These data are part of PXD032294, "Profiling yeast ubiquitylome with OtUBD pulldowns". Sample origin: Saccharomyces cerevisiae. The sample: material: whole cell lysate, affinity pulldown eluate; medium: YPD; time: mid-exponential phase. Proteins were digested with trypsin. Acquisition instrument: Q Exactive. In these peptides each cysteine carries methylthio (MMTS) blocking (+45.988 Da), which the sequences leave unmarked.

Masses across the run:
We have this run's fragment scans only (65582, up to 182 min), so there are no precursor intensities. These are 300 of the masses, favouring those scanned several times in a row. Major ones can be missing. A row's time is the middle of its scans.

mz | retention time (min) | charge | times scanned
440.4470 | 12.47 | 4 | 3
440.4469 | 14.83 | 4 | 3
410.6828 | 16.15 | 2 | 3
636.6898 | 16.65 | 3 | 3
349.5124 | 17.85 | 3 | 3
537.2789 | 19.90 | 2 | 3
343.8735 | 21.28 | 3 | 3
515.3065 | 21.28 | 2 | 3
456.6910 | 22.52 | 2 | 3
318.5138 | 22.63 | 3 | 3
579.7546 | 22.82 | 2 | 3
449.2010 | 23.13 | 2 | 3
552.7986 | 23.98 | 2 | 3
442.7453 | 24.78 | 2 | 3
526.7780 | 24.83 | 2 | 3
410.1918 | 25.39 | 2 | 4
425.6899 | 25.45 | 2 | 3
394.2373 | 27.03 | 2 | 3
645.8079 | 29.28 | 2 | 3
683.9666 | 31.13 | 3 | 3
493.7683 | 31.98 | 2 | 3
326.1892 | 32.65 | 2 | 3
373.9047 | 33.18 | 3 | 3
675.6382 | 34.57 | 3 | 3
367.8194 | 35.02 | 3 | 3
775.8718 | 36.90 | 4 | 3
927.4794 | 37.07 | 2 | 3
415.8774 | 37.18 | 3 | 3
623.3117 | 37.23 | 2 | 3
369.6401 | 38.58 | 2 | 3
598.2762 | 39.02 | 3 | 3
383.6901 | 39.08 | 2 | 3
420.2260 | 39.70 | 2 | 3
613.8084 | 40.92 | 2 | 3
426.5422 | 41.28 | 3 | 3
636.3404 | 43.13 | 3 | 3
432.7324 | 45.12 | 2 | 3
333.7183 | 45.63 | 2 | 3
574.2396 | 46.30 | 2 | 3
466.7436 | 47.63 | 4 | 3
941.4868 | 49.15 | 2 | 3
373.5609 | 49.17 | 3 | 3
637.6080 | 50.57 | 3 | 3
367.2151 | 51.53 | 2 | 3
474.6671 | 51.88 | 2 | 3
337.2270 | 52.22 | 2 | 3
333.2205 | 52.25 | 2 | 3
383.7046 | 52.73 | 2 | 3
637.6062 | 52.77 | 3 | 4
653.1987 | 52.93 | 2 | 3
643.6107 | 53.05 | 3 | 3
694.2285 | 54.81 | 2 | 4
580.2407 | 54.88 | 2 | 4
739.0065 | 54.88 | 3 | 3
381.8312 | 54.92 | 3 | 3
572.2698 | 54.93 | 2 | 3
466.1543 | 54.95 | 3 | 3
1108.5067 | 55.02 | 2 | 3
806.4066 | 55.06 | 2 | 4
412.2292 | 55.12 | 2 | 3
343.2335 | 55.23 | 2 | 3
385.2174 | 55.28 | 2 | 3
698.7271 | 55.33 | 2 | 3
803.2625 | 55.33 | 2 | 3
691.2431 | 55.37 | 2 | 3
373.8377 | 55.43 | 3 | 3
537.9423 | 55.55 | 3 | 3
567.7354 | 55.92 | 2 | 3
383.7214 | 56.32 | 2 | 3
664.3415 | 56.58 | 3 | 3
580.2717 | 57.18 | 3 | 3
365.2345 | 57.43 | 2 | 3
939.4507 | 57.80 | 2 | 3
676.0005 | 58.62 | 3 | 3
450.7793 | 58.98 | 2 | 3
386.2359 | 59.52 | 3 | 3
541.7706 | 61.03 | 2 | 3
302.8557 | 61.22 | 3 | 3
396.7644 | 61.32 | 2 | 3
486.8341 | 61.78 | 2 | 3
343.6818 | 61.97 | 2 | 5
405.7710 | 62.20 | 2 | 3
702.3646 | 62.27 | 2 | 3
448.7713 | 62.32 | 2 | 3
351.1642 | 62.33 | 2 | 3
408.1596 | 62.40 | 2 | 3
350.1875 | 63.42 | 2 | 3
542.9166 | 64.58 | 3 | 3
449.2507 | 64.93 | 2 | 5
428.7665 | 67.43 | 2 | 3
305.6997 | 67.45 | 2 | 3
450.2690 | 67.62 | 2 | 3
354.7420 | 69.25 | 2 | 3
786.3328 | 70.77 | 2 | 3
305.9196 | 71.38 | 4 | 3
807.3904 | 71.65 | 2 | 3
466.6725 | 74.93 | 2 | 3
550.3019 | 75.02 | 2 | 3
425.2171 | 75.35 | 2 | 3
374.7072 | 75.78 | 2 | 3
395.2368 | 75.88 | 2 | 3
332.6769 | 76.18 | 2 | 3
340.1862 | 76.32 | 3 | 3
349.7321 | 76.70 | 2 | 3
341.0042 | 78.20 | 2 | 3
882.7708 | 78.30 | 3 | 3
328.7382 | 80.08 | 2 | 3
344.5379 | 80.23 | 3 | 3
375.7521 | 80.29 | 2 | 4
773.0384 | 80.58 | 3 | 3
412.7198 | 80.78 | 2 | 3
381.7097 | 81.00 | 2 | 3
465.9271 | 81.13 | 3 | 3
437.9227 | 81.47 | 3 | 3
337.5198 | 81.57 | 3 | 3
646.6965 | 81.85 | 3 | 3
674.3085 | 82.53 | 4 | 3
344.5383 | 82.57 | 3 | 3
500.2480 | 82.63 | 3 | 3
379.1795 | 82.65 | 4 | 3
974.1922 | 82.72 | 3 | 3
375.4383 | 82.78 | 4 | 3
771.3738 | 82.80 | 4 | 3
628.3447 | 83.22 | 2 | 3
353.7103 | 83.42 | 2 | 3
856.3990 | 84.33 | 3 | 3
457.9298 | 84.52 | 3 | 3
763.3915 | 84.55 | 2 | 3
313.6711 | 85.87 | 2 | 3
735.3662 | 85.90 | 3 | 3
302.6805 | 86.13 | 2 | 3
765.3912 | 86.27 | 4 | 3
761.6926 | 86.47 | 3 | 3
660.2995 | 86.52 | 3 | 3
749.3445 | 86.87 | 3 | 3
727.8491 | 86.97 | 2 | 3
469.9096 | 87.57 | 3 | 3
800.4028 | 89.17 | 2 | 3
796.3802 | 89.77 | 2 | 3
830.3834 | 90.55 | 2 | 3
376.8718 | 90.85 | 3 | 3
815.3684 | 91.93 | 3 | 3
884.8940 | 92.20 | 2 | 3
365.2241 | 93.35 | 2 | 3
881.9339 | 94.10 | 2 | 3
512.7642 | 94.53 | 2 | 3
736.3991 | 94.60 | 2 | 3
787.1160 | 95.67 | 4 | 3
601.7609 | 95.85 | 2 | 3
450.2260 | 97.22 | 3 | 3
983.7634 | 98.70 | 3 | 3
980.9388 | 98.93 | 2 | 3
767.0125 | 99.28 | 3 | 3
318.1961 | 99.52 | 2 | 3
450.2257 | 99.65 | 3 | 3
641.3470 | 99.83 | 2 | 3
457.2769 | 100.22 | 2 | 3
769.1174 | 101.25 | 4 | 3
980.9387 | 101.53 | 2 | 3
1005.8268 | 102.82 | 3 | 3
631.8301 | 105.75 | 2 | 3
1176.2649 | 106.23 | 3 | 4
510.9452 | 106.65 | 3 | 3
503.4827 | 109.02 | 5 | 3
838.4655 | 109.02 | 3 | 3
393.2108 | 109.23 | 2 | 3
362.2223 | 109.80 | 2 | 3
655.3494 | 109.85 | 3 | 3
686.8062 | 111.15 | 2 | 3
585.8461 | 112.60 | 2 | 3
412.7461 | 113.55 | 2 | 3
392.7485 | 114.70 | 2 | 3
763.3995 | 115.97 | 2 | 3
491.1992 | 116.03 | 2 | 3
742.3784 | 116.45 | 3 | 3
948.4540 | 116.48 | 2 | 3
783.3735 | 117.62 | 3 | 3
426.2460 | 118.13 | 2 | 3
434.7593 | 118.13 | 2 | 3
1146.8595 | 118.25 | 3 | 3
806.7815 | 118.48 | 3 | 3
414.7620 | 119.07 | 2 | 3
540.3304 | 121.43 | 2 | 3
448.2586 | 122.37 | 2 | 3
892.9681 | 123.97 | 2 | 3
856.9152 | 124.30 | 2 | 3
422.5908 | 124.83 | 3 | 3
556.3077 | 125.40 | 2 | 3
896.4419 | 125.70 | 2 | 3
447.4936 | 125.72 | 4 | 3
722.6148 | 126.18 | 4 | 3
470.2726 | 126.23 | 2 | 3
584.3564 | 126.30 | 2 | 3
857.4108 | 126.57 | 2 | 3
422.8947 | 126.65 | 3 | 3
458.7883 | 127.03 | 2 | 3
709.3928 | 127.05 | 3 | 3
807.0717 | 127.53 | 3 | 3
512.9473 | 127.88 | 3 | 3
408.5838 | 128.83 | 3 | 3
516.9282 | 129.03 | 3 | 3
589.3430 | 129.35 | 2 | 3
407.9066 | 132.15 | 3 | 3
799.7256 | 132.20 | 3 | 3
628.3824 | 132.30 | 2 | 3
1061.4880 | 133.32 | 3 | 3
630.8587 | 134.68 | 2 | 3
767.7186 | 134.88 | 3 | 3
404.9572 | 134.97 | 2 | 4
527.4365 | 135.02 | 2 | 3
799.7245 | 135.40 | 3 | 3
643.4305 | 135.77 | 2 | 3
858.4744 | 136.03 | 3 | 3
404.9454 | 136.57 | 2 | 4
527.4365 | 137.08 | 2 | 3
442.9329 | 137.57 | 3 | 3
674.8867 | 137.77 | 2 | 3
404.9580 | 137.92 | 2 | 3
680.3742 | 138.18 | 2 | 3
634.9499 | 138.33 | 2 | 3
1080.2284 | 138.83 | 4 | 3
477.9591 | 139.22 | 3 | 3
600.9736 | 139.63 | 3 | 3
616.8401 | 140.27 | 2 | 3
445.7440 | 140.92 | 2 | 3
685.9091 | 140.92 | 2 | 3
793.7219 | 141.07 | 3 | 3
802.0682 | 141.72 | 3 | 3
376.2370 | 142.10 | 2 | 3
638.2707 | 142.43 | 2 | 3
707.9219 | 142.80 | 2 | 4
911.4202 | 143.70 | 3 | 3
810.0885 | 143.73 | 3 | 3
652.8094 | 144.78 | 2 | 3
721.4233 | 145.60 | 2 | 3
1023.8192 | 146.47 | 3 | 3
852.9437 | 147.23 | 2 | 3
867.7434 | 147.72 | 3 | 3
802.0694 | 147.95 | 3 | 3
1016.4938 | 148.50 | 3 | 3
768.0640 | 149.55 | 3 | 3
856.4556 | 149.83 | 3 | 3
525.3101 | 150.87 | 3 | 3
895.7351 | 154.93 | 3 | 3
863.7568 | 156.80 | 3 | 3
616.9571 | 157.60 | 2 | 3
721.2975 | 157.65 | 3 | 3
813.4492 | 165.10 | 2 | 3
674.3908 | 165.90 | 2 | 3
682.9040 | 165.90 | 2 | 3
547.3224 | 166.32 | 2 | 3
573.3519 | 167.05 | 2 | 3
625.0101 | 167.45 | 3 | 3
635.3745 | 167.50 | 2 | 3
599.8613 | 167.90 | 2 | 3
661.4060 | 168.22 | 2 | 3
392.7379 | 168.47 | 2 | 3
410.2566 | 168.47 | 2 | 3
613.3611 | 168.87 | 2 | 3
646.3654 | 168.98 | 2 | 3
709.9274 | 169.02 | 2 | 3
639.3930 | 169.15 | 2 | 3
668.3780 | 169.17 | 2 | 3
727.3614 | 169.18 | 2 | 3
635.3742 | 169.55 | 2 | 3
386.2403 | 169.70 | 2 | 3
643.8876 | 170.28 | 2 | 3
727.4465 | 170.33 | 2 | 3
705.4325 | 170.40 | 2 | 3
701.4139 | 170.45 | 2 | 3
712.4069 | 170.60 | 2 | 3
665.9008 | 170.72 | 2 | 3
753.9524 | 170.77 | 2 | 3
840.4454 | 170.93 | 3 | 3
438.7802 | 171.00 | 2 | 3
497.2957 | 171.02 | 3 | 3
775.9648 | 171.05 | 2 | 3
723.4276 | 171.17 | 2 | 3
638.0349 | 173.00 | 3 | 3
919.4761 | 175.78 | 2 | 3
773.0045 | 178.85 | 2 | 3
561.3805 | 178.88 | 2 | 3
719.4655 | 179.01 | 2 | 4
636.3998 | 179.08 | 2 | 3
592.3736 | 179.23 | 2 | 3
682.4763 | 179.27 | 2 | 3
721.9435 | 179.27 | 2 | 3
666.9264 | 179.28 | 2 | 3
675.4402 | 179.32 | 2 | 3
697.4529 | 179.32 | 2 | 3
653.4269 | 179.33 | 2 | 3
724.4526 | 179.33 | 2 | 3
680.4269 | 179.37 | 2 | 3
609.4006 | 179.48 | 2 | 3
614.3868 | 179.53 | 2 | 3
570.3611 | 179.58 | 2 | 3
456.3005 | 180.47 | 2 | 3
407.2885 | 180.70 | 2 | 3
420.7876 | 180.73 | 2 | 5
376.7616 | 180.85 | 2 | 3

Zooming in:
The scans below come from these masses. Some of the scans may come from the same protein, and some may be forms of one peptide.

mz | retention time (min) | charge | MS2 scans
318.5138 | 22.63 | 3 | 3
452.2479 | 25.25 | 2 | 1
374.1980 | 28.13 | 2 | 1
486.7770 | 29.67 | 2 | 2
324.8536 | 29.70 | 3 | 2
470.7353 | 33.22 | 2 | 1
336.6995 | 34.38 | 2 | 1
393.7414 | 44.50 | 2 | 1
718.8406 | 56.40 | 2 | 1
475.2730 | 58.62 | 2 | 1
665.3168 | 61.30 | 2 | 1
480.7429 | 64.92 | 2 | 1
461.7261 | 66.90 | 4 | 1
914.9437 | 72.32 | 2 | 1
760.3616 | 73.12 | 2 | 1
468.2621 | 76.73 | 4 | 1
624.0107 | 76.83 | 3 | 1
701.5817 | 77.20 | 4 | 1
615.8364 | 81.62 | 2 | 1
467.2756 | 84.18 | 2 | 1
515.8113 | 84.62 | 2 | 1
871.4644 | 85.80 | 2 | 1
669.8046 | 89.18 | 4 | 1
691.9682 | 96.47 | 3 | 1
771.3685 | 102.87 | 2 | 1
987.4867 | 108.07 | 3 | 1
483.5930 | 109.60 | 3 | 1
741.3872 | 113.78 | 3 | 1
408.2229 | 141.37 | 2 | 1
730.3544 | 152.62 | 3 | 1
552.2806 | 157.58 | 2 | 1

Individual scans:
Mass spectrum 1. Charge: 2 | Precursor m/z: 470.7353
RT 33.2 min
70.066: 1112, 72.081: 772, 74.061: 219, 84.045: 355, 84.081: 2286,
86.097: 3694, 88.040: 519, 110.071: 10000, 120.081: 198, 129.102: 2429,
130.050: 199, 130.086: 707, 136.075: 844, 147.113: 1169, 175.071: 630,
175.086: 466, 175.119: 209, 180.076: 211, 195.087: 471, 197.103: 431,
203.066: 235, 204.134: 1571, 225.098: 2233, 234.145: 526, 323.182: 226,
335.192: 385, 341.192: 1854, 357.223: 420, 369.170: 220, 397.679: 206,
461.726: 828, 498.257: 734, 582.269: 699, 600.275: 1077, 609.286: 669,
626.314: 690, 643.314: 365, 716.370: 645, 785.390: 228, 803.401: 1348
Hits:
1) HSFLDHGK, 0.99
From: Probable alpha-1,6-mannosyltransferase MNN11 (MNN11, P46985)
Peak annotations: immonium K-17 84.081 | immonium L/I 86.097 | immonium D 88.040 | immonium H 110.071 | immonium F 120.081 | y1-18 129.102 | y1-17 130.086 | y1 147.113 | int. HG 195.087 | a2 197.103 | y2 204.134 | b2 225.098 | y3-18 323.182 | y3 341.192 | b6^2 369.170 | b7^2 397.679 | p-18^2 461.726 | b5-18 582.269 | b5 600.275 | y6 716.370 | y7-18 785.390 | y7 803.401

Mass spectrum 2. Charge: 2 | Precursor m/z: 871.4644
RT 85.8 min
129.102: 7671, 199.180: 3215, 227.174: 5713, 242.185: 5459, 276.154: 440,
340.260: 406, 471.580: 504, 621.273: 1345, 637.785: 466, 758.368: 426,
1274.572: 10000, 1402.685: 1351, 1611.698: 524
Hits:
1) LILKPEENALTDEEK, 0.90
From: Probable alpha-1,6-mannosyltransferase MNN11 (MNN11, P46985)
Peak annotations: y1-18 129.102 | a2 199.180 | b2 227.174 | int. LK 242.185 | y2 276.154 | b3 340.260 | y5 621.273 | y11^2 637.785 | y13^2 758.368 | y11 1274.572 | y12 1402.685

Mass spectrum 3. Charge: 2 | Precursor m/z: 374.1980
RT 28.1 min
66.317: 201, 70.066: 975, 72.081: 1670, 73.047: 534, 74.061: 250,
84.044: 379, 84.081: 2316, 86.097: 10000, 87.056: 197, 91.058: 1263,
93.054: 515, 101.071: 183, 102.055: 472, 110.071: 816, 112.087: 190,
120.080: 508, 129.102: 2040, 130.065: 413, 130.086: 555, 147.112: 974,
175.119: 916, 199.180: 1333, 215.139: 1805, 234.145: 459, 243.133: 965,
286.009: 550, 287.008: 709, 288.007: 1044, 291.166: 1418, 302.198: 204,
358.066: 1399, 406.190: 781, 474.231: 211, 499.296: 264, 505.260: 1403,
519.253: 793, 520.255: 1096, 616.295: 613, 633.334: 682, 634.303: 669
Hits:
1) LEVDGSK, 0.99
From: Probable alpha-1,6-mannosyltransferase MNN11 (MNN11, P46985)
Peak annotations: immonium V 72.081 | immonium E-18 84.044 | immonium K-17 84.081 | immonium L/I 86.097 | immonium E 102.055 | y1-18 129.102 | y1-17 130.086 | y1 147.112 | a2 215.139 | y2 234.145 | b2 243.133 | y3 291.166 | y4 406.190 | y5 505.260 | y6-18 616.295 | y6 634.303

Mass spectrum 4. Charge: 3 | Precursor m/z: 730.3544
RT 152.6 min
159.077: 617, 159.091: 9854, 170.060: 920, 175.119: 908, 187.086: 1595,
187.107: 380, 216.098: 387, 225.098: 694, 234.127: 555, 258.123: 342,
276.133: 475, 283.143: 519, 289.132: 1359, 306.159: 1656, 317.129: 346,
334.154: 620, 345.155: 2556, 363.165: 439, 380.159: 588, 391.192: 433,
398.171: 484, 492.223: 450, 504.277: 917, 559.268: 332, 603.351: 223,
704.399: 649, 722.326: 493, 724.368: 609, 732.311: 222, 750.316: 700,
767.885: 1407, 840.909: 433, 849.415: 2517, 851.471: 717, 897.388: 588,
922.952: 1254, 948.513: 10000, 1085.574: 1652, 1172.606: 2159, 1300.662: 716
Hits:
1) SAWFYSFQSHPFTVLSER, 0.99
From: Ferric/cupric reductase transmembrane component 1 (FRE1, P32791)
Peak annotations: b2 159.077 | immonium W 159.091 | y1 175.119 | int. QS 216.098 | int. SH 225.098 | int. AW 258.123 | int. FQ 276.133 | int. WF-28 306.159 | int. WF 334.154 | b3 345.155 | int. SFQ 363.165 | int. FYS-18 380.159 | y3 391.192 | int. FYS 398.171 | b4 492.223 | y4 504.277 | y5 603.351 | y6 704.399 | y12^2 724.368 | y13^2 767.885 | y14-17^2 840.909 | y14^2 849.415 | y15^2 922.952 | y8 948.513 | y9 1085.574 | y10 1172.606 | y11 1300.662

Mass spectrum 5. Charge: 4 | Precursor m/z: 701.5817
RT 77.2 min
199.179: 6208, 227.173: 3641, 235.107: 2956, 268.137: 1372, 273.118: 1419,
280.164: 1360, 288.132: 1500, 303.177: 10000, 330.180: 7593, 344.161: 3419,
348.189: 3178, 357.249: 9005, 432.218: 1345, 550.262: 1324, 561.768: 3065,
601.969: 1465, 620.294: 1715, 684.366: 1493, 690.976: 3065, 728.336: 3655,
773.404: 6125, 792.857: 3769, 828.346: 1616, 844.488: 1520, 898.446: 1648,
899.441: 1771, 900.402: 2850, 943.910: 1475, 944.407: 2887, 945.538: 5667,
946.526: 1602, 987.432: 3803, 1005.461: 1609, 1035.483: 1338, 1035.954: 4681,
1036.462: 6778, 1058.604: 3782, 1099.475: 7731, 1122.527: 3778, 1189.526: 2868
Hits:
1) FSIIAGGSPSSSQEAFDSHGNTEHGRK, 0.90
From: Vacuolar zinc transporter ZRC1 (ZRC1, P20107)
Peak annotations: b2 235.107 | int. GNT 273.118 | b3-18 330.180 | b3 348.189 | y10^2 561.768 | y19^3 690.976 | y13^2 728.336 | y14^2 792.857 | y8 898.446 | y16^2 900.402 | y17^2 943.910 | y17^2 iso1 944.407 | y18^2 987.432 | y19^2 1035.954 | y19^2 iso1 1036.462 | y21-17^2 1099.475 | y10 1122.527

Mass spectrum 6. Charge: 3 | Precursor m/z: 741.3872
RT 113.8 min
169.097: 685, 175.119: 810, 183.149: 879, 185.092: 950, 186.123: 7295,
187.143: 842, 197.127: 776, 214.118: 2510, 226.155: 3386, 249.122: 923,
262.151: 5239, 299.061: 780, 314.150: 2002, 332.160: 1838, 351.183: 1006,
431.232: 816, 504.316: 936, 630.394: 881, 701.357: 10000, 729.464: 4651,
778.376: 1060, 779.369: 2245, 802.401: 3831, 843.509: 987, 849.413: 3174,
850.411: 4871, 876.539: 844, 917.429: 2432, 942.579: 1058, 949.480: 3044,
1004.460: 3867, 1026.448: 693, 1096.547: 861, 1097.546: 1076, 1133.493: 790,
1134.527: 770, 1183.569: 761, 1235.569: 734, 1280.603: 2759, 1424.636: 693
Hits:
1) NVPKPPPLVFESDTPGGIDSR, 0.99
From: Transcription factor tau 95 kDa subunit (TFC1, P32367)
Peak annotations: y1 175.119 | a2 186.123 | int. VP 197.127 | b2 214.118 | int. PK 226.155 | y2 262.151 | y7^2 351.183 | int. PPPLV 504.316 | int. PKPPPL 630.394 | y7 701.357 | y8 802.401 | b8 843.509 | y9 917.429 | b9 942.579 | y10 1004.460 | y11 1133.493

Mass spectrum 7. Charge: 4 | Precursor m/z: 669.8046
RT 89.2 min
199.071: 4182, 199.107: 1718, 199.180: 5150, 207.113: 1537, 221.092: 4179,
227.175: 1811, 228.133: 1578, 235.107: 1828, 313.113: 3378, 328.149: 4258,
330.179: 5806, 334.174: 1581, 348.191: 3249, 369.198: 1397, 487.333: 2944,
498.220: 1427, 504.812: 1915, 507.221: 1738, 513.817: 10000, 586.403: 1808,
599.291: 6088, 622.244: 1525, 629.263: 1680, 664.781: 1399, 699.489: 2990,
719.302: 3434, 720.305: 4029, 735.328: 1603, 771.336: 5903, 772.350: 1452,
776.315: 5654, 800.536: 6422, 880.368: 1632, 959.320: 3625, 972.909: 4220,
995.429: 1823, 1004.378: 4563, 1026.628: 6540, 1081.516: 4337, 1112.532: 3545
Compared with scan 5, this peptide measures about 127.11 Da lighter. Shared peaks include scan 5's b2 and b3. Moved by the same mass, divided by the ion's charge: that scan's y8 to 771.336 (y7 here), y10 to 995.429 (y9 here), y10^2 to 498.220 (y9^2 here), y13^2 to 664.781 (y12^2 here), y17^2 to 880.368 (y16^2 here).
Hits:
1) FSIIAGGSPSSSQEAFDSHGN[Deamidated]TEHGR, 0.90
From: Vacuolar zinc transporter ZRC1 (ZRC1, P20107)
Peak annotations: a2 207.113 | b2 235.107 | b3-18 330.179 | b3 348.191 | y3 369.198 | y9^2 498.220 | y5 599.291 | y11^2 629.263 | y12^2 664.781 | y13-18^2 720.305 | y7 771.336 | y16^2 880.368 | y9 995.429

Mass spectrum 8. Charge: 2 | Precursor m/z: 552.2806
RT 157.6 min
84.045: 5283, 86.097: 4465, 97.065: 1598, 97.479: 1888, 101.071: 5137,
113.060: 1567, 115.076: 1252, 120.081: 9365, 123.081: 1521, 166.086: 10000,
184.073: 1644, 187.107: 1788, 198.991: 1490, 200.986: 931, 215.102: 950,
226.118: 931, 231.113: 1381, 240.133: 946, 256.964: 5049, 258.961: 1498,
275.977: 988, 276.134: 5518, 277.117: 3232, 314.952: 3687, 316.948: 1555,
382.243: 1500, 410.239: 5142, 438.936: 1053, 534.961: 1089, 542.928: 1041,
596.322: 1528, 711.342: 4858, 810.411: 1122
Hits:
1) GPAALWDVQF, 0.99
From: Actin-like protein ARP9 (ARP9, Q05123)
Peak annotations: immonium Q-17 84.045 | immonium L/I 86.097 | immonium Q 101.071 | immonium F 120.081 | y1 166.086 | int. DV-28 187.107 | int. DV 215.102 | b3 226.118 | int. PAA 240.133 | y2-18 276.134 | y2-17 277.117 | a5 382.243 | b5 410.239 | b6 596.322 | b7 711.342 | b8 810.411

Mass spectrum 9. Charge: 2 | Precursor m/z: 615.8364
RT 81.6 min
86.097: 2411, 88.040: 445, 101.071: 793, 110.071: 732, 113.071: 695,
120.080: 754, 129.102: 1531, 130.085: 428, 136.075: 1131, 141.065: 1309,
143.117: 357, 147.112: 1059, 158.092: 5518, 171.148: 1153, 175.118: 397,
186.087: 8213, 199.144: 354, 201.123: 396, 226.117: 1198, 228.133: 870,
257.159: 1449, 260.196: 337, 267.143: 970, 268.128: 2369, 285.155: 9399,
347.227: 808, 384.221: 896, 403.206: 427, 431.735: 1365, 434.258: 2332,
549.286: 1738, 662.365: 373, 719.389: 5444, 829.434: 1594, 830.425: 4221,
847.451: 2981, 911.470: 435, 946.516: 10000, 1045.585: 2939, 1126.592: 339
Hits:
1) NAVVQGIDSSLK, 0.99
From: Ferric/cupric reductase transmembrane component 1 (FRE1, P32791)
Peak annotations: immonium L/I 86.097 | immonium D 88.040 | immonium Q 101.071 | y1-18 129.102 | y1-17 130.085 | y1 147.112 | a2 158.092 | int. VV-28 171.148 | b2 186.087 | int. VV 199.144 | int. SL 201.123 | int. VQ 228.133 | a3 257.159 | y2 260.196 | b3-18 267.143 | b3-17 268.128 | b3 285.155 | y3 347.227 | b4 384.221 | y4 434.258 | y5 549.286 | y6 662.365 | y7 719.389 | y8-18 829.434 | y8-17 830.425 | y8 847.451 | y9 946.516 | y10 1045.585

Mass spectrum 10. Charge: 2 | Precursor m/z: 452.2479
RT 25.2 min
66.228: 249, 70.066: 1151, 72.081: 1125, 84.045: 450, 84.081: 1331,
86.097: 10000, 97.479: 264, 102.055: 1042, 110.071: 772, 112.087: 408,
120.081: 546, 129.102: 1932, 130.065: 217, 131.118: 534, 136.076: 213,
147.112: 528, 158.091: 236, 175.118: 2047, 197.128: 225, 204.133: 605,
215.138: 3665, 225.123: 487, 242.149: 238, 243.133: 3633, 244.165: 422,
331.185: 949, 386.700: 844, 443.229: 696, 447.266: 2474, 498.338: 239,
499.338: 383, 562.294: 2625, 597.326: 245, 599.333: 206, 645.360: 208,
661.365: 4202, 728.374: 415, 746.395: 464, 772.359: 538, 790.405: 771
Compared with scan 3, this peptide measures about 156.10 Da heavier. The peaks in common include scan 3's b2. Moved by the same mass: that scan's y3 to 447.266 (y4 here), y4 to 562.294 (y5 here), y5 to 661.365 (y6 here), y6 to 790.405 (y7 here).
Hits:
1) LEVDGSKR, 0.99
From: Probable alpha-1,6-mannosyltransferase MNN11 (MNN11, P46985)
Peak annotations: immonium V 72.081 | immonium E-18 84.045 | immonium K-17 84.081 | immonium L/I 86.097 | immonium E 102.055 | immonium R-17 112.087 | y1-17 158.091 | y1 175.118 | a2 215.138 | b2-18 225.123 | b2 243.133 | y6^2 331.185 | y7-18^2 386.700 | y4 447.266 | y5 562.294 | y6 661.365 | y7 790.405

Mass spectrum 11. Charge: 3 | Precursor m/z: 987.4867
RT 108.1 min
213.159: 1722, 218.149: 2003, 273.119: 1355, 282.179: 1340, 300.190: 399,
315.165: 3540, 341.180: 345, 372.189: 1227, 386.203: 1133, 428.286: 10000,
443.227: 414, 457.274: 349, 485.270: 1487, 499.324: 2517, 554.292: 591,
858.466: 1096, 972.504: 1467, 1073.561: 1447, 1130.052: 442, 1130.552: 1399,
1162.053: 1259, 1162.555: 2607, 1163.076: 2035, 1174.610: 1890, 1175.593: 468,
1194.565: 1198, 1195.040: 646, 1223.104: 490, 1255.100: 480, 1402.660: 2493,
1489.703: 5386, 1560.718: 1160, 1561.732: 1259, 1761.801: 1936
Hits: not identified

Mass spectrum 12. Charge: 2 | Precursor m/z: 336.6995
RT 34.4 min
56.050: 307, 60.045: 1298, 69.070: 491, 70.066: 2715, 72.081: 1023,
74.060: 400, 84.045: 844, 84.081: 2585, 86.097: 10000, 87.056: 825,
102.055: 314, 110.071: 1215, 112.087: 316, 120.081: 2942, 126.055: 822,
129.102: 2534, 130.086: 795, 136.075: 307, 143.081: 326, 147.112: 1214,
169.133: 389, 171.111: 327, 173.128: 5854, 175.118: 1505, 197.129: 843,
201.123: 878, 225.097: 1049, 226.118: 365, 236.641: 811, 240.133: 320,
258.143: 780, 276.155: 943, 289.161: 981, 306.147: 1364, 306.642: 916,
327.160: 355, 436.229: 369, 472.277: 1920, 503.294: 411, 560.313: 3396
Hits: no reliable match

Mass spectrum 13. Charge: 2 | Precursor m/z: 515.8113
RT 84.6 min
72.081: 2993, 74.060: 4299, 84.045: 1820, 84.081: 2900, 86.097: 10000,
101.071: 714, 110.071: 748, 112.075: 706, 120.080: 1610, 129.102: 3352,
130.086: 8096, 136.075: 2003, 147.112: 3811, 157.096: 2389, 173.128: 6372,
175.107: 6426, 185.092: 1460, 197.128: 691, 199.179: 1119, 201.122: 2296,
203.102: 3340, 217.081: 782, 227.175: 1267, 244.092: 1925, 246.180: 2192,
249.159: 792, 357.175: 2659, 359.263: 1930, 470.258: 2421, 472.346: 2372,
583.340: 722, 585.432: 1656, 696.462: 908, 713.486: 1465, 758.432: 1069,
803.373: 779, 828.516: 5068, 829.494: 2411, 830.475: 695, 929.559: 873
Hits:
1) TTDQILLVK, 0.99
From: Probable alpha-1,6-mannosyltransferase MNN11 (MNN11, P46985)
Peak annotations: immonium V 72.081 | a1 74.060 | immonium Q-17 84.045 | immonium K-17 84.081 | immonium L/I 86.097 | immonium Q 101.071 | y1-18 129.102 | y1-17 130.086 | y1 147.112 | a2 175.107 | b2-18 185.092 | int. IL-28 199.179 | b2 203.102 | int. TD 217.081 | int. IL 227.175 | int. DQ 244.092 | y2 246.180 | int. DQI 357.175 | y3 359.263 | int. DQIL 470.258 | y4 472.346 | y5 585.432 | y6-17 696.462 | y6 713.486 | y7 828.516 | y8 929.559

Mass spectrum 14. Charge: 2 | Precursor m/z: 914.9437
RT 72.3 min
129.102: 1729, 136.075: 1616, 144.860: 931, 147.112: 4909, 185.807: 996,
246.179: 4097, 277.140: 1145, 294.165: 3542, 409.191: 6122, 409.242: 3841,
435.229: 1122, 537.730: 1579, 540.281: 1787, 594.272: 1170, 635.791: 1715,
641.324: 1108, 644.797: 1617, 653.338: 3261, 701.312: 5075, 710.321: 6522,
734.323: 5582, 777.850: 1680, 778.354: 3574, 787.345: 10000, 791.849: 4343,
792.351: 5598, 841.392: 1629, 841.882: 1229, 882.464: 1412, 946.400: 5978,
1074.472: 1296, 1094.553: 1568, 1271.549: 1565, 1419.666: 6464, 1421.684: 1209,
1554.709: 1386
Hits:
1) HRDPNNPDQLTMYVK via the M+1 peak, 0.99
From: Ferric/cupric reductase transmembrane component 1 (FRE1, P32791)
Peak annotations: y1-18 129.102 | immonium Y 136.075 | y1 147.112 | y2 246.179 | b2-17 277.140 | b2 294.165 | b3 409.191 | y3 409.242 | b9^2 537.730 | y4 540.281 | b10^2 594.272 | b11-18^2 635.791 | y5 641.324 | b11^2 644.797 | b12-18^2 701.312 | b12^2 710.321 | b6 734.323 | b13^2 791.849 | b13^2 iso1 792.351 | b14^2 841.392 | y7 882.464 | b8 946.400 | b9 1074.472 | y9 1094.553 | b11-17 1271.549 | b12 1419.666

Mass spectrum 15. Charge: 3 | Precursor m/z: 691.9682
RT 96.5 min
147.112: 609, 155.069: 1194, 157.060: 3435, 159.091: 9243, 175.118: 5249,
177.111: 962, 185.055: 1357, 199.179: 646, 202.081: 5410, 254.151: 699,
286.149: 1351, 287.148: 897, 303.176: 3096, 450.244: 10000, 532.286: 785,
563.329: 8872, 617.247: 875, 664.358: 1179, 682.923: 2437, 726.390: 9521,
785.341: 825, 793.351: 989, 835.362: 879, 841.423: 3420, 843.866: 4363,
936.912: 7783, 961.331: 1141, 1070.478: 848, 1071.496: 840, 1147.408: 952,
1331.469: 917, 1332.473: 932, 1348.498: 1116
Hits:
1) SNWTERDDNDDYLFQR, 0.99
From: Protein ASI2 (ASI2, P53895)
Peak annotations: immonium W 159.091 | y1 175.118 | b2-17 185.055 | b2 202.081 | y2-17 286.149 | y2 303.176 | y3 450.244 | y4 563.329 | b10^2 617.247 | y5 726.390 | y12^2 793.351 | y13-17^2 835.362 | y6 841.423 | y13^2 843.866 | y14^2 936.912 | y8 1070.478 | b11-17 1331.469 | b11-17 iso1 1332.473 | b11 1348.498

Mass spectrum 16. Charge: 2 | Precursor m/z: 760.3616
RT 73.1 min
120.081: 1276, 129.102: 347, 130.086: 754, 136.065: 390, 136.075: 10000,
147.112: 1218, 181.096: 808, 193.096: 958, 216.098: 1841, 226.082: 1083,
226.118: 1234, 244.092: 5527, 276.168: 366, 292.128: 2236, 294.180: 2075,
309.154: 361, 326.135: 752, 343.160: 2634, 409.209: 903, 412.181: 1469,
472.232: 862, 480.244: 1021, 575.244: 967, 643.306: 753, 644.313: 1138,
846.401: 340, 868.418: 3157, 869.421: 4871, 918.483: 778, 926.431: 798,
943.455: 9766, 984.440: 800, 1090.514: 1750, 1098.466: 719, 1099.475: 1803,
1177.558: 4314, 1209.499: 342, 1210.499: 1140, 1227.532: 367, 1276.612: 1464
Hits:
1) NEVSFPNNNEISR, 0.90
From: Flippase kinase 1 (FPK1, P53739)
Peak annotations: immonium F 120.081 | a2 216.098 | b2-18 226.082 | b2 244.092 | b3-17 326.135 | b3 343.160 | b4-18 412.181 | y8^2 472.232 | y7 846.401 | y8-17 926.431 | y8 943.455 | y9 1090.514 | y10 1177.558 | y11 1276.612

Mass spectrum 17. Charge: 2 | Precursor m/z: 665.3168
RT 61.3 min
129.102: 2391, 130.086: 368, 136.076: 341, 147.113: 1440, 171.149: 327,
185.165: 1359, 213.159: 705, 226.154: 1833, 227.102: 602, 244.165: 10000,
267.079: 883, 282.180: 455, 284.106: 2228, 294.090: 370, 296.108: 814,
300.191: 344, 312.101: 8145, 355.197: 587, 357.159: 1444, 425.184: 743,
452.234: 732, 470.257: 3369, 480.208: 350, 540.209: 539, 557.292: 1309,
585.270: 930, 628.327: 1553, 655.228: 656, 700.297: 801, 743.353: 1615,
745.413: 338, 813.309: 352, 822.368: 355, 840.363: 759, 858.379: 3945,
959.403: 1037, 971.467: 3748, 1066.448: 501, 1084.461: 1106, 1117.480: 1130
Hits:
1) VLSAPNHTVDCK, 0.90
From: Ferric/cupric reductase transmembrane component 1 (FRE1, P32791)
Peak annotations: y1-18 129.102 | y1-17 130.086 | y1 147.113 | a2 185.165 | b2 213.159 | b3-18 282.180 | y2 296.108 | b3 300.191 | y8^2 480.208 | y8 959.403 | y10 1117.480

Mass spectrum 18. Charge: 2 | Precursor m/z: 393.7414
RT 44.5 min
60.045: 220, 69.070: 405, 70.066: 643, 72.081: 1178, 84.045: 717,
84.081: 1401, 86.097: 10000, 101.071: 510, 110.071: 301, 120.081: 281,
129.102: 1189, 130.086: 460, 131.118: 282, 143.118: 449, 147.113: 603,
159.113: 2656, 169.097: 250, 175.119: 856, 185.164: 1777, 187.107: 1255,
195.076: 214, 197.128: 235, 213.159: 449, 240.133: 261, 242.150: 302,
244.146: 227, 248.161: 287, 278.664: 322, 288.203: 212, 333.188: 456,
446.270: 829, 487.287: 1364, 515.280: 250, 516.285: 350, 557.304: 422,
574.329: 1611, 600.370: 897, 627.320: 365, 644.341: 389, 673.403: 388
Hits:
1) SVLPAATK, 0.90
From: Actin-like protein ARP9 (ARP9, Q05123)
Peak annotations: a1 60.045 | immonium P 70.066 | immonium V 72.081 | immonium K-17 84.081 | immonium L/I 86.097 | y1-18 129.102 | y1-17 130.086 | y1 147.113 | a2 159.113 | b2-18 169.097 | int. VL-28 185.164 | b2 187.107 | int. VL 213.159 | int. PAA 240.133 | y5^2 244.146 | y2 248.161 | y5 487.287 | y6 600.370

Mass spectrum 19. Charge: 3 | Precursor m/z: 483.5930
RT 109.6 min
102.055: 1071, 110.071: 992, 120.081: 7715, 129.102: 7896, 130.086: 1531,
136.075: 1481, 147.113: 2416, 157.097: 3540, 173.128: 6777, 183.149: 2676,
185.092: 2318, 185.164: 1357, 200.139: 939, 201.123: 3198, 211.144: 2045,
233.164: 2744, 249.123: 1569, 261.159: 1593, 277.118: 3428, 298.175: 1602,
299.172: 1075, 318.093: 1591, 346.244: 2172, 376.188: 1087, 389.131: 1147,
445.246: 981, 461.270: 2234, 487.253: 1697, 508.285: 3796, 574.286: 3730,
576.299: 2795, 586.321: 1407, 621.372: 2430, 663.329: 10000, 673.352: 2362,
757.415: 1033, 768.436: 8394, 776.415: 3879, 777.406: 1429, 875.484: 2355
Hits:
1) SPIFEVLSDDAKK, 0.99
From: Actin-like protein ARP9 (ARP9, Q05123)
Peak annotations: immonium E 102.055 | immonium F 120.081 | y1-18 129.102 | y1-17 130.086 | y1 147.113 | a2 157.097 | int. LS-28 173.128 | int. PI-28 183.149 | b2 185.092 | int. AK 200.139 | int. LS 201.123 | int. PI 211.144 | int. IF-28 233.164 | int. FE-28 249.123 | int. IF 261.159 | int. FE 277.118 | b3 298.175 | int. SDD 318.093 | y3 346.244 | int. FEV 376.188 | int. SDDA 389.131 | b4 445.246 | y4 461.270 | int. PIFE 487.253 | b5 574.286 | y5 576.299 | int. PIFEV 586.321 | y6 663.329 | b6 673.352 | y7 776.415 | y8 875.484

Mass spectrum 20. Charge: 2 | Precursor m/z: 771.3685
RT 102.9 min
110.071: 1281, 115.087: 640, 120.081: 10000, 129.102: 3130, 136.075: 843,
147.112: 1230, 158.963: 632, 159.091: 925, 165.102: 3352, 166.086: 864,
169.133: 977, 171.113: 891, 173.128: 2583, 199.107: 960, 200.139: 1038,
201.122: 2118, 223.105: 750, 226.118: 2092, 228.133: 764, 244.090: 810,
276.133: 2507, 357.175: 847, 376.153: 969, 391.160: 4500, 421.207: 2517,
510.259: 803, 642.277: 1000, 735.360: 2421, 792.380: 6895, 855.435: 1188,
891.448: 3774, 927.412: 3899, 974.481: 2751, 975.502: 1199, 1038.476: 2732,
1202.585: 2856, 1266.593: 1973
Hits:
1) FQDIM[Oxidation]VGPQSFEK, 0.99
From: Flippase kinase 1 (FPK1, P53739)
Peak annotations: immonium F 120.081 | y1-18 129.102 | y1 147.112 | int. PQ 226.118 | int. QD 244.090 | b2 276.133 | int. QDI 357.175 | int. DIM[Oxidation] 376.153 | b3 391.160 | y4 510.259 | y6 735.360 | y7 792.380 | y8 891.448 | y9 1038.476 | b11-64 1202.585 | b11 1266.593

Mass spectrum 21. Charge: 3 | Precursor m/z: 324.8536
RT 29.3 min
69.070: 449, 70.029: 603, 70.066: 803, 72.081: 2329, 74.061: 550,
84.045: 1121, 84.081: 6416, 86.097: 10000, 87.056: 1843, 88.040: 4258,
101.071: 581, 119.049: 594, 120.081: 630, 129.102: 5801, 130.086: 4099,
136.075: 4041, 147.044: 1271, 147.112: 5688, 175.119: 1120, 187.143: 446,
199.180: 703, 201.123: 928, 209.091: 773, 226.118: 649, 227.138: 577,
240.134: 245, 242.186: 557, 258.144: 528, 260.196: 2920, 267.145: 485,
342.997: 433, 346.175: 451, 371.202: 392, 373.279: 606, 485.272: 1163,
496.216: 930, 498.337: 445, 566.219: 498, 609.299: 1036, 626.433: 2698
Hits:
1) NKQNDLIK, 0.90
From: ER membrane protein complex subunit 2 (EMC2, P47133)
Peak annotations: y1^2 74.061 | immonium Q-17 84.045 | immonium K-17 84.081 | immonium L/I 86.097 | a1 87.056 | immonium D 88.040 | immonium Q 101.071 | y1-18 129.102 | y1-17 130.086 | y1 147.112 | y3^2 187.143 | b2-17 226.118 | y2-18 242.186 | y2 260.196 | b3 371.202 | y3 373.279

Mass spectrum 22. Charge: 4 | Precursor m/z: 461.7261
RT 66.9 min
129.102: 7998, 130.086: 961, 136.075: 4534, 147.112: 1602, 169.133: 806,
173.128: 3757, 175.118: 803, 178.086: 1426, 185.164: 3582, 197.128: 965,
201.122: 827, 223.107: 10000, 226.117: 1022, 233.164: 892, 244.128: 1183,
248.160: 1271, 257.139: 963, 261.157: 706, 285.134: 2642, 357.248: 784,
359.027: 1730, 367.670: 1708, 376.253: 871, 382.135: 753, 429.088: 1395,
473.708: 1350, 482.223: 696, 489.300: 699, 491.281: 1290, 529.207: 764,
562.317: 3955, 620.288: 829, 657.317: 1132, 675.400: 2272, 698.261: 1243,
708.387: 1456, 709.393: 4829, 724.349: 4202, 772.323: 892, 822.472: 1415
Hits:
1) HRDPNNPDQLTM[Oxidation]YVK, 0.85
From: Ferric/cupric reductase transmembrane component 1 (FRE1, P32791)
Peak annotations: y1-18 129.102 | y1-17 130.086 | immonium Y 136.075 | y1 147.112 | b6^2 367.670 | b8^2 473.708 | b5 620.288

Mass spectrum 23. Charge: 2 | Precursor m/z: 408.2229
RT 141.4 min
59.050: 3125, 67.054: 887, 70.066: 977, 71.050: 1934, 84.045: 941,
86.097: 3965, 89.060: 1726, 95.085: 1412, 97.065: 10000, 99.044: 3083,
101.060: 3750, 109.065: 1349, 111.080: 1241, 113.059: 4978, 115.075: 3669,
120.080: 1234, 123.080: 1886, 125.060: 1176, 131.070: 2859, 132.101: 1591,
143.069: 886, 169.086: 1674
Hits: no confident match

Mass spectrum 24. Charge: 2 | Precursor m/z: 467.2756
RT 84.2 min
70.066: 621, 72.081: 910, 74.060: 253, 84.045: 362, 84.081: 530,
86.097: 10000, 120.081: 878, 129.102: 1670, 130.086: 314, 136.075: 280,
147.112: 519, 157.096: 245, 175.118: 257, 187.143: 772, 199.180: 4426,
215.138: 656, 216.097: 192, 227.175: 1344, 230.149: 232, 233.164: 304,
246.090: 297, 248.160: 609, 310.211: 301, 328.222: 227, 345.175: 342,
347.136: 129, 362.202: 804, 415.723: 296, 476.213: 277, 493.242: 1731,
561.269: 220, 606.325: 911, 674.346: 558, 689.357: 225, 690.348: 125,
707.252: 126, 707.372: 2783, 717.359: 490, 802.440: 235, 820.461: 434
Hits:
1) LLTIMNTK, 0.99
From: ER membrane protein complex subunit 2 (EMC2, P47133)
Peak annotations: immonium T 74.060 | immonium K-17 84.081 | immonium L/I 86.097 | y1-18 129.102 | y1-17 130.086 | y1 147.112 | int. LT-28 187.143 | a2 199.180 | int. LT 215.138 | int. NT 216.097 | b2 227.175 | y2-18 230.149 | int. MN 246.090 | y2 248.160 | b3-18 310.211 | b3 328.222 | y3-17 345.175 | int. MNT 347.136 | y3 362.202 | y4-17 476.213 | y4 493.242 | y5 606.325 | y6-18 689.357 | y6-17 690.348 | y6 707.372 | y7-18 802.440 | y7 820.461

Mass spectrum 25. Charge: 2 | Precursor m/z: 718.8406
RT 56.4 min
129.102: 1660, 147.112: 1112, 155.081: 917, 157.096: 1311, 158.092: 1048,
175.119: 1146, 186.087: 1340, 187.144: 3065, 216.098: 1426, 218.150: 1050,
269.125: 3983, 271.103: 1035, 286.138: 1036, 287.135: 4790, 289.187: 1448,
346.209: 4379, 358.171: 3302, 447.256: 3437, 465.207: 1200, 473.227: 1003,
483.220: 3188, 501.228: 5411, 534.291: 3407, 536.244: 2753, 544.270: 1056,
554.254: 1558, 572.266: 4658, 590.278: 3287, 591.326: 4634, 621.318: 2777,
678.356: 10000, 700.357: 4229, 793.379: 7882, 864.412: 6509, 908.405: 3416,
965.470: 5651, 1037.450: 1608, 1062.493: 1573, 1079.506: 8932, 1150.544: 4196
Hits:
1) ATNANTADSPFTAR, 0.99
From: Protein ASI2 (ASI2, P53895)
Peak annotations: b2-18 155.081 | y1-17 158.092 | y1 175.119 | int. NA 186.087 | int. TN 216.098 | b3-18 269.125 | b3 287.135 | b4 358.171 | y5 591.326 | y6 678.356 | y7 793.379 | y8 864.412 | y9 965.470 | y10-17 1062.493 | y10 1079.506 | y11 1150.544

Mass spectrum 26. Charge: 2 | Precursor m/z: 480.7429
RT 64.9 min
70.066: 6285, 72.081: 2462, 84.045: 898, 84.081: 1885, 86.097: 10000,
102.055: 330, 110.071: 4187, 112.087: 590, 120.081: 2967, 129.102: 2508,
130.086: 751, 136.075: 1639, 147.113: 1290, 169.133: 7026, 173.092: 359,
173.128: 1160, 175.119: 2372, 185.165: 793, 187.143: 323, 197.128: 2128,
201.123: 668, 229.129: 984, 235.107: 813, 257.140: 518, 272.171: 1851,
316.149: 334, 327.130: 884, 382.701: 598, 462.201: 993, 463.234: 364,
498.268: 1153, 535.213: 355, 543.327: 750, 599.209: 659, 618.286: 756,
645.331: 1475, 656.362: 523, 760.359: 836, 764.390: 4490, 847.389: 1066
Hits:
1) ISDFPEPR, 0.99
From: Flippase kinase 1 (FPK1, P53739)
Peak annotations: immonium P 70.066 | immonium E-18 84.045 | immonium L/I 86.097 | immonium E 102.055 | immonium R-17 112.087 | immonium F 120.081 | a2 173.128 | y1 175.119 | b2 201.123 | y2 272.171 | b3 316.149 | y4 498.268 | y5 645.331 | y6 760.359 | y7 847.389

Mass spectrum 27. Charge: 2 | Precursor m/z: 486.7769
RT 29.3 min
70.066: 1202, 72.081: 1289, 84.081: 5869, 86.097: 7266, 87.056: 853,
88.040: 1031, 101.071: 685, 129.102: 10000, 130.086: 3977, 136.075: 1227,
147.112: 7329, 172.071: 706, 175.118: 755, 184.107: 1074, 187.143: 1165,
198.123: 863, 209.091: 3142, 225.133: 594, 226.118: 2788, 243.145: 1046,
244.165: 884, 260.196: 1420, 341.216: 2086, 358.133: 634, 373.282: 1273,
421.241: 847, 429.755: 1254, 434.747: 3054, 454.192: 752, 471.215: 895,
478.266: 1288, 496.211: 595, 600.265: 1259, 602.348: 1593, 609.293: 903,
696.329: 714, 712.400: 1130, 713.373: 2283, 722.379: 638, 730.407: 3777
The same neutral mass as scan 21, in a different charge state and at about the same time. Shared peaks include scan 21's y1, y2 and y3.
Hits:
1) NKQNDLIK, 0.99
From: ER membrane protein complex subunit 2 (EMC2, P47133)
Peak annotations: immonium K-17 84.081 | immonium L/I 86.097 | a1 87.056 | immonium D 88.040 | immonium Q 101.071 | y1-18 129.102 | y1-17 130.086 | y1 147.112 | b2-18 225.133 | b2-17 226.118 | b2 243.145 | y2 260.196 | int. QND 358.133 | y3 373.282 | y7-17^2 421.241 | y7^2 429.755 | int. QNDL 471.215 | p-17^2 478.266 | b5 600.265 | y5 602.348 | b6-17 696.329 | y6-18 712.400 | y6 730.407

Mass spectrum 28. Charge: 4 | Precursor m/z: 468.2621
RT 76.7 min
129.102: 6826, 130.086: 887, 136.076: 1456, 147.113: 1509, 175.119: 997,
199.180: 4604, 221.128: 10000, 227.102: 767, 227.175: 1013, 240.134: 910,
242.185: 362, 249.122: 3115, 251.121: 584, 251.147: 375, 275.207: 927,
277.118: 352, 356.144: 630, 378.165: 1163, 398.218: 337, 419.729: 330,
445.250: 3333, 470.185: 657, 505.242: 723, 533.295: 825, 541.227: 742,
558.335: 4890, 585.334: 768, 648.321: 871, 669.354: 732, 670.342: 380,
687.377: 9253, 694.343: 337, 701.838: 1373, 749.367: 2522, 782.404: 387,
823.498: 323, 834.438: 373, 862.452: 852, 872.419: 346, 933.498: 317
Against scan 2, the neutral mass is about 128.11 Da heavier. Shared peaks include that scan's b2. Moved by the same mass, divided by the ion's charge: that scan's y5 to 749.367 (y6 here), y11^2 to 701.838 (y12^2 here).
Hits:
1) LILKPEENALTDEEKK, 0.90
From: Probable alpha-1,6-mannosyltransferase MNN11 (MNN11, P46985)
Peak annotations: y1-18 129.102 | y1-17 130.086 | y1 147.113 | a2 199.180 | b2 227.175 | y2 275.207 | int. PEE 356.144 | int. PEEN 470.185 | y4 533.295 | int. PEENA 541.227 | y5 648.321 | y12^2 701.838 | y6 749.367 | b7 823.498 | y7 862.452 | y8 933.498

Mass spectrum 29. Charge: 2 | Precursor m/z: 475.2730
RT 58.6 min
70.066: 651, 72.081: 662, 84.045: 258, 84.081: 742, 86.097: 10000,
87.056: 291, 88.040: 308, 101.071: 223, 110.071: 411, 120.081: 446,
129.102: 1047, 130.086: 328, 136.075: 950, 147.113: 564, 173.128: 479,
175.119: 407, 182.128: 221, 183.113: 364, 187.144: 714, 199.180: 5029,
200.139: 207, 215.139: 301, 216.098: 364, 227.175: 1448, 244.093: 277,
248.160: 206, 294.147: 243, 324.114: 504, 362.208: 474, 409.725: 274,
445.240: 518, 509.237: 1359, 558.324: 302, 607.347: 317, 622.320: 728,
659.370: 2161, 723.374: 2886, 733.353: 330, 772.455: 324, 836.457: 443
Compared with scan 24, the neutral mass is about 15.99 Da heavier. Recurring here: scan 24's b2, y1 and y2. Moved by the same mass: that scan's y4 to 509.237, y5 to 622.320, y6 to 723.374, y7 to 836.457.
Hits:
1) LLTIM[Oxidation]NTK, 0.99
From: ER membrane protein complex subunit 2 (EMC2, P47133)
Peak annotations: immonium K-17 84.081 | immonium L/I 86.097 | immonium N 87.056 | y1-18 129.102 | y1-17 130.086 | y1 147.113 | int. LT-28 187.144 | a2 199.180 | int. LT 215.139 | int. NT 216.098 | b2 227.175 | y2 248.160 | y7-18^2 409.725 | y4-64 445.240 | y4 509.237 | y5-64 558.324 | y5 622.320 | y6-64 659.370 | y6 723.374 | y7-64 772.455 | y7 836.457

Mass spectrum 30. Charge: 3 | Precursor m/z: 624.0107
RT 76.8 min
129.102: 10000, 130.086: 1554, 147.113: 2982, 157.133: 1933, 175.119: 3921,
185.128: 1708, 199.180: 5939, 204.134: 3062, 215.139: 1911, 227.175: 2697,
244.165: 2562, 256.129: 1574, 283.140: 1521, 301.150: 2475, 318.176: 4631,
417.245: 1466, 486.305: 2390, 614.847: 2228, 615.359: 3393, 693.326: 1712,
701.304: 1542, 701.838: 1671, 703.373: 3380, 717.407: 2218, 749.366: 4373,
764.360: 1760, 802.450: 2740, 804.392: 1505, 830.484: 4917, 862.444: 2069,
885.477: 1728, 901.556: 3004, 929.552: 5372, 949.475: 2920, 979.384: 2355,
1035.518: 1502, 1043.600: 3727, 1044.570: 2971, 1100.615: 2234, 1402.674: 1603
The same neutral mass as scan 28, at another charge and at about the same time. Shared peaks include scan 28's b2, y1, y6, y7 and y12^2.
Hits:
1) LILKPEENALTDEEKK, 0.90
From: Probable alpha-1,6-mannosyltransferase MNN11 (MNN11, P46985)
Peak annotations: y1-18 129.102 | y1-17 130.086 | y1 147.113 | a2 199.180 | b2 227.175 | y12-17^2 693.326 | y12^2 701.838 | y6 749.366 | y7 862.444 | y12 1402.674

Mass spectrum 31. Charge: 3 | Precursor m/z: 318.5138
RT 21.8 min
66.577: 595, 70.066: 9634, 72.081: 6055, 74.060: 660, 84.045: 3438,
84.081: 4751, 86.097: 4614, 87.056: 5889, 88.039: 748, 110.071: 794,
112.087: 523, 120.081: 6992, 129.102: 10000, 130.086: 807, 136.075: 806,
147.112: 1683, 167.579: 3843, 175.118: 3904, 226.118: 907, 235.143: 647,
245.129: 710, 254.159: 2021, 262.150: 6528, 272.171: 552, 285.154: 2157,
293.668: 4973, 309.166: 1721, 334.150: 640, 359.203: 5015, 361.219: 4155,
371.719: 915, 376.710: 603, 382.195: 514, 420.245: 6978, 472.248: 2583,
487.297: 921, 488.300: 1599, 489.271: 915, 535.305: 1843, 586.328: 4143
Hits:
1) NPRPQVSR, 0.99
From: Serine/threonine-protein phosphatase PP-Z1 (PPZ1, P26570)
Peak annotations: immonium P 70.066 | immonium V 72.081 | immonium Q-17 84.045 | a1 87.056 | immonium R-17 112.087 | y1 175.118 | int. PQ 226.118 | int. PR 254.159 | y2 262.150 | y5-17^2 285.154 | y5^2 293.668 | y3 361.219 | y6^2 371.719 | y7^2 420.245 | y4-17 472.248 | y4 489.271 | y5 586.328

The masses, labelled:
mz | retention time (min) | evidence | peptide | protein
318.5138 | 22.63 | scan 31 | NPRPQVSR | PPZ1
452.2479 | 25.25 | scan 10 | LEVDGSKR | MNN11
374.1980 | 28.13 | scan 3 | LEVDGSK | MNN11
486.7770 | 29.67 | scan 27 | NKQNDLIK | EMC2
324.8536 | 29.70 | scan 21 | NKQNDLIK | EMC2
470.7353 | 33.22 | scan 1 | HSFLDHGK | MNN11
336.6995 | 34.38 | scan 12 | unlabelled | -
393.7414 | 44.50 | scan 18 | SVLPAATK | ARP9
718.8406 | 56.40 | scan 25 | ATNANTADSPFTAR | ASI2
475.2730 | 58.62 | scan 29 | LLTIM[Oxidation]NTK | EMC2
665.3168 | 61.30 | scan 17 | VLSAPNHTVDCK | FRE1
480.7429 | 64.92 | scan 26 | ISDFPEPR | FPK1
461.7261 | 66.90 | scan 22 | HRDPNNPDQLTM[Oxidation]YVK | FRE1
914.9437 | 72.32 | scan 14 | HRDPNNPDQLTMYVK via the M+1 peak | FRE1
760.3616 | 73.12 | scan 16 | NEVSFPNNNEISR | FPK1
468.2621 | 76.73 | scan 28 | LILKPEENALTDEEKK | MNN11
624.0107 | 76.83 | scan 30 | LILKPEENALTDEEKK | MNN11
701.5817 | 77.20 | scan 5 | FSIIAGGSPSSSQEAFDSHGNTEHGRK | ZRC1
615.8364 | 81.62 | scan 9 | NAVVQGIDSSLK | FRE1
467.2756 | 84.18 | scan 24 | LLTIMNTK | EMC2
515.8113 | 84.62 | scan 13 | TTDQILLVK | MNN11
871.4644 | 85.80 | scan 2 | LILKPEENALTDEEK | MNN11
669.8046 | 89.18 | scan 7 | FSIIAGGSPSSSQEAFDSHGN[Deamidated]TEHGR | ZRC1
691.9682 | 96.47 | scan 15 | SNWTERDDNDDYLFQR | ASI2
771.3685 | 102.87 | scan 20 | FQDIM[Oxidation]VGPQSFEK | FPK1
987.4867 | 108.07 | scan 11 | unlabelled | -
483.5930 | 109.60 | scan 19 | SPIFEVLSDDAKK | ARP9
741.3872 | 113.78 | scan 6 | NVPKPPPLVFESDTPGGIDSR | TFC1
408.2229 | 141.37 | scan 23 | unlabelled | -
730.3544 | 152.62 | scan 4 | SAWFYSFQSHPFTVLSER | FRE1
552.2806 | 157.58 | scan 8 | GPAALWDVQF | ARP9

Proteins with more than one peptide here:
- Scans 1, 2, 3, 10, 13, 28 and 30: 6 peptides of Probable alpha-1,6-mannosyltransferase MNN11 (MNN11, P46985). These scans cover residues 107-130 and 132-148 of its 422 residues.
- Scans 4, 9, 14, 17 and 22: 4 peptides of Ferric/cupric reductase transmembrane component 1 (FRE1, P32791). These scans cover residues 453-485, 498-509 and 663-674 of its 686 residues.
- Scans 5 and 7: 2 peptides of Vacuolar zinc transporter ZRC1 (ZRC1, P20107). These scans cover residues 386-412 of its 442 residues.
- Scans 8, 18 and 19: 3 peptides of Actin-like protein ARP9 (ARP9, Q05123). These scans cover residues 216-228, 375-382 and 458-467 of its 467 residues.
- Scans 15 and 25: 2 peptides of Protein ASI2 (ASI2, P53895). These scans cover residues 10-25 and 97-110 of its 289 residues.
- Scans 16, 20 and 26: 3 peptides of Flippase kinase 1 (FPK1, P53739). These scans cover residues 465-472, 486-498 and 732-744 of its 893 residues.
- Scans 21, 24, 27 and 29: 2 peptides of ER membrane protein complex subunit 2 (EMC2, P47133). These scans cover residues 10-17 and 257-264 of its 292 residues.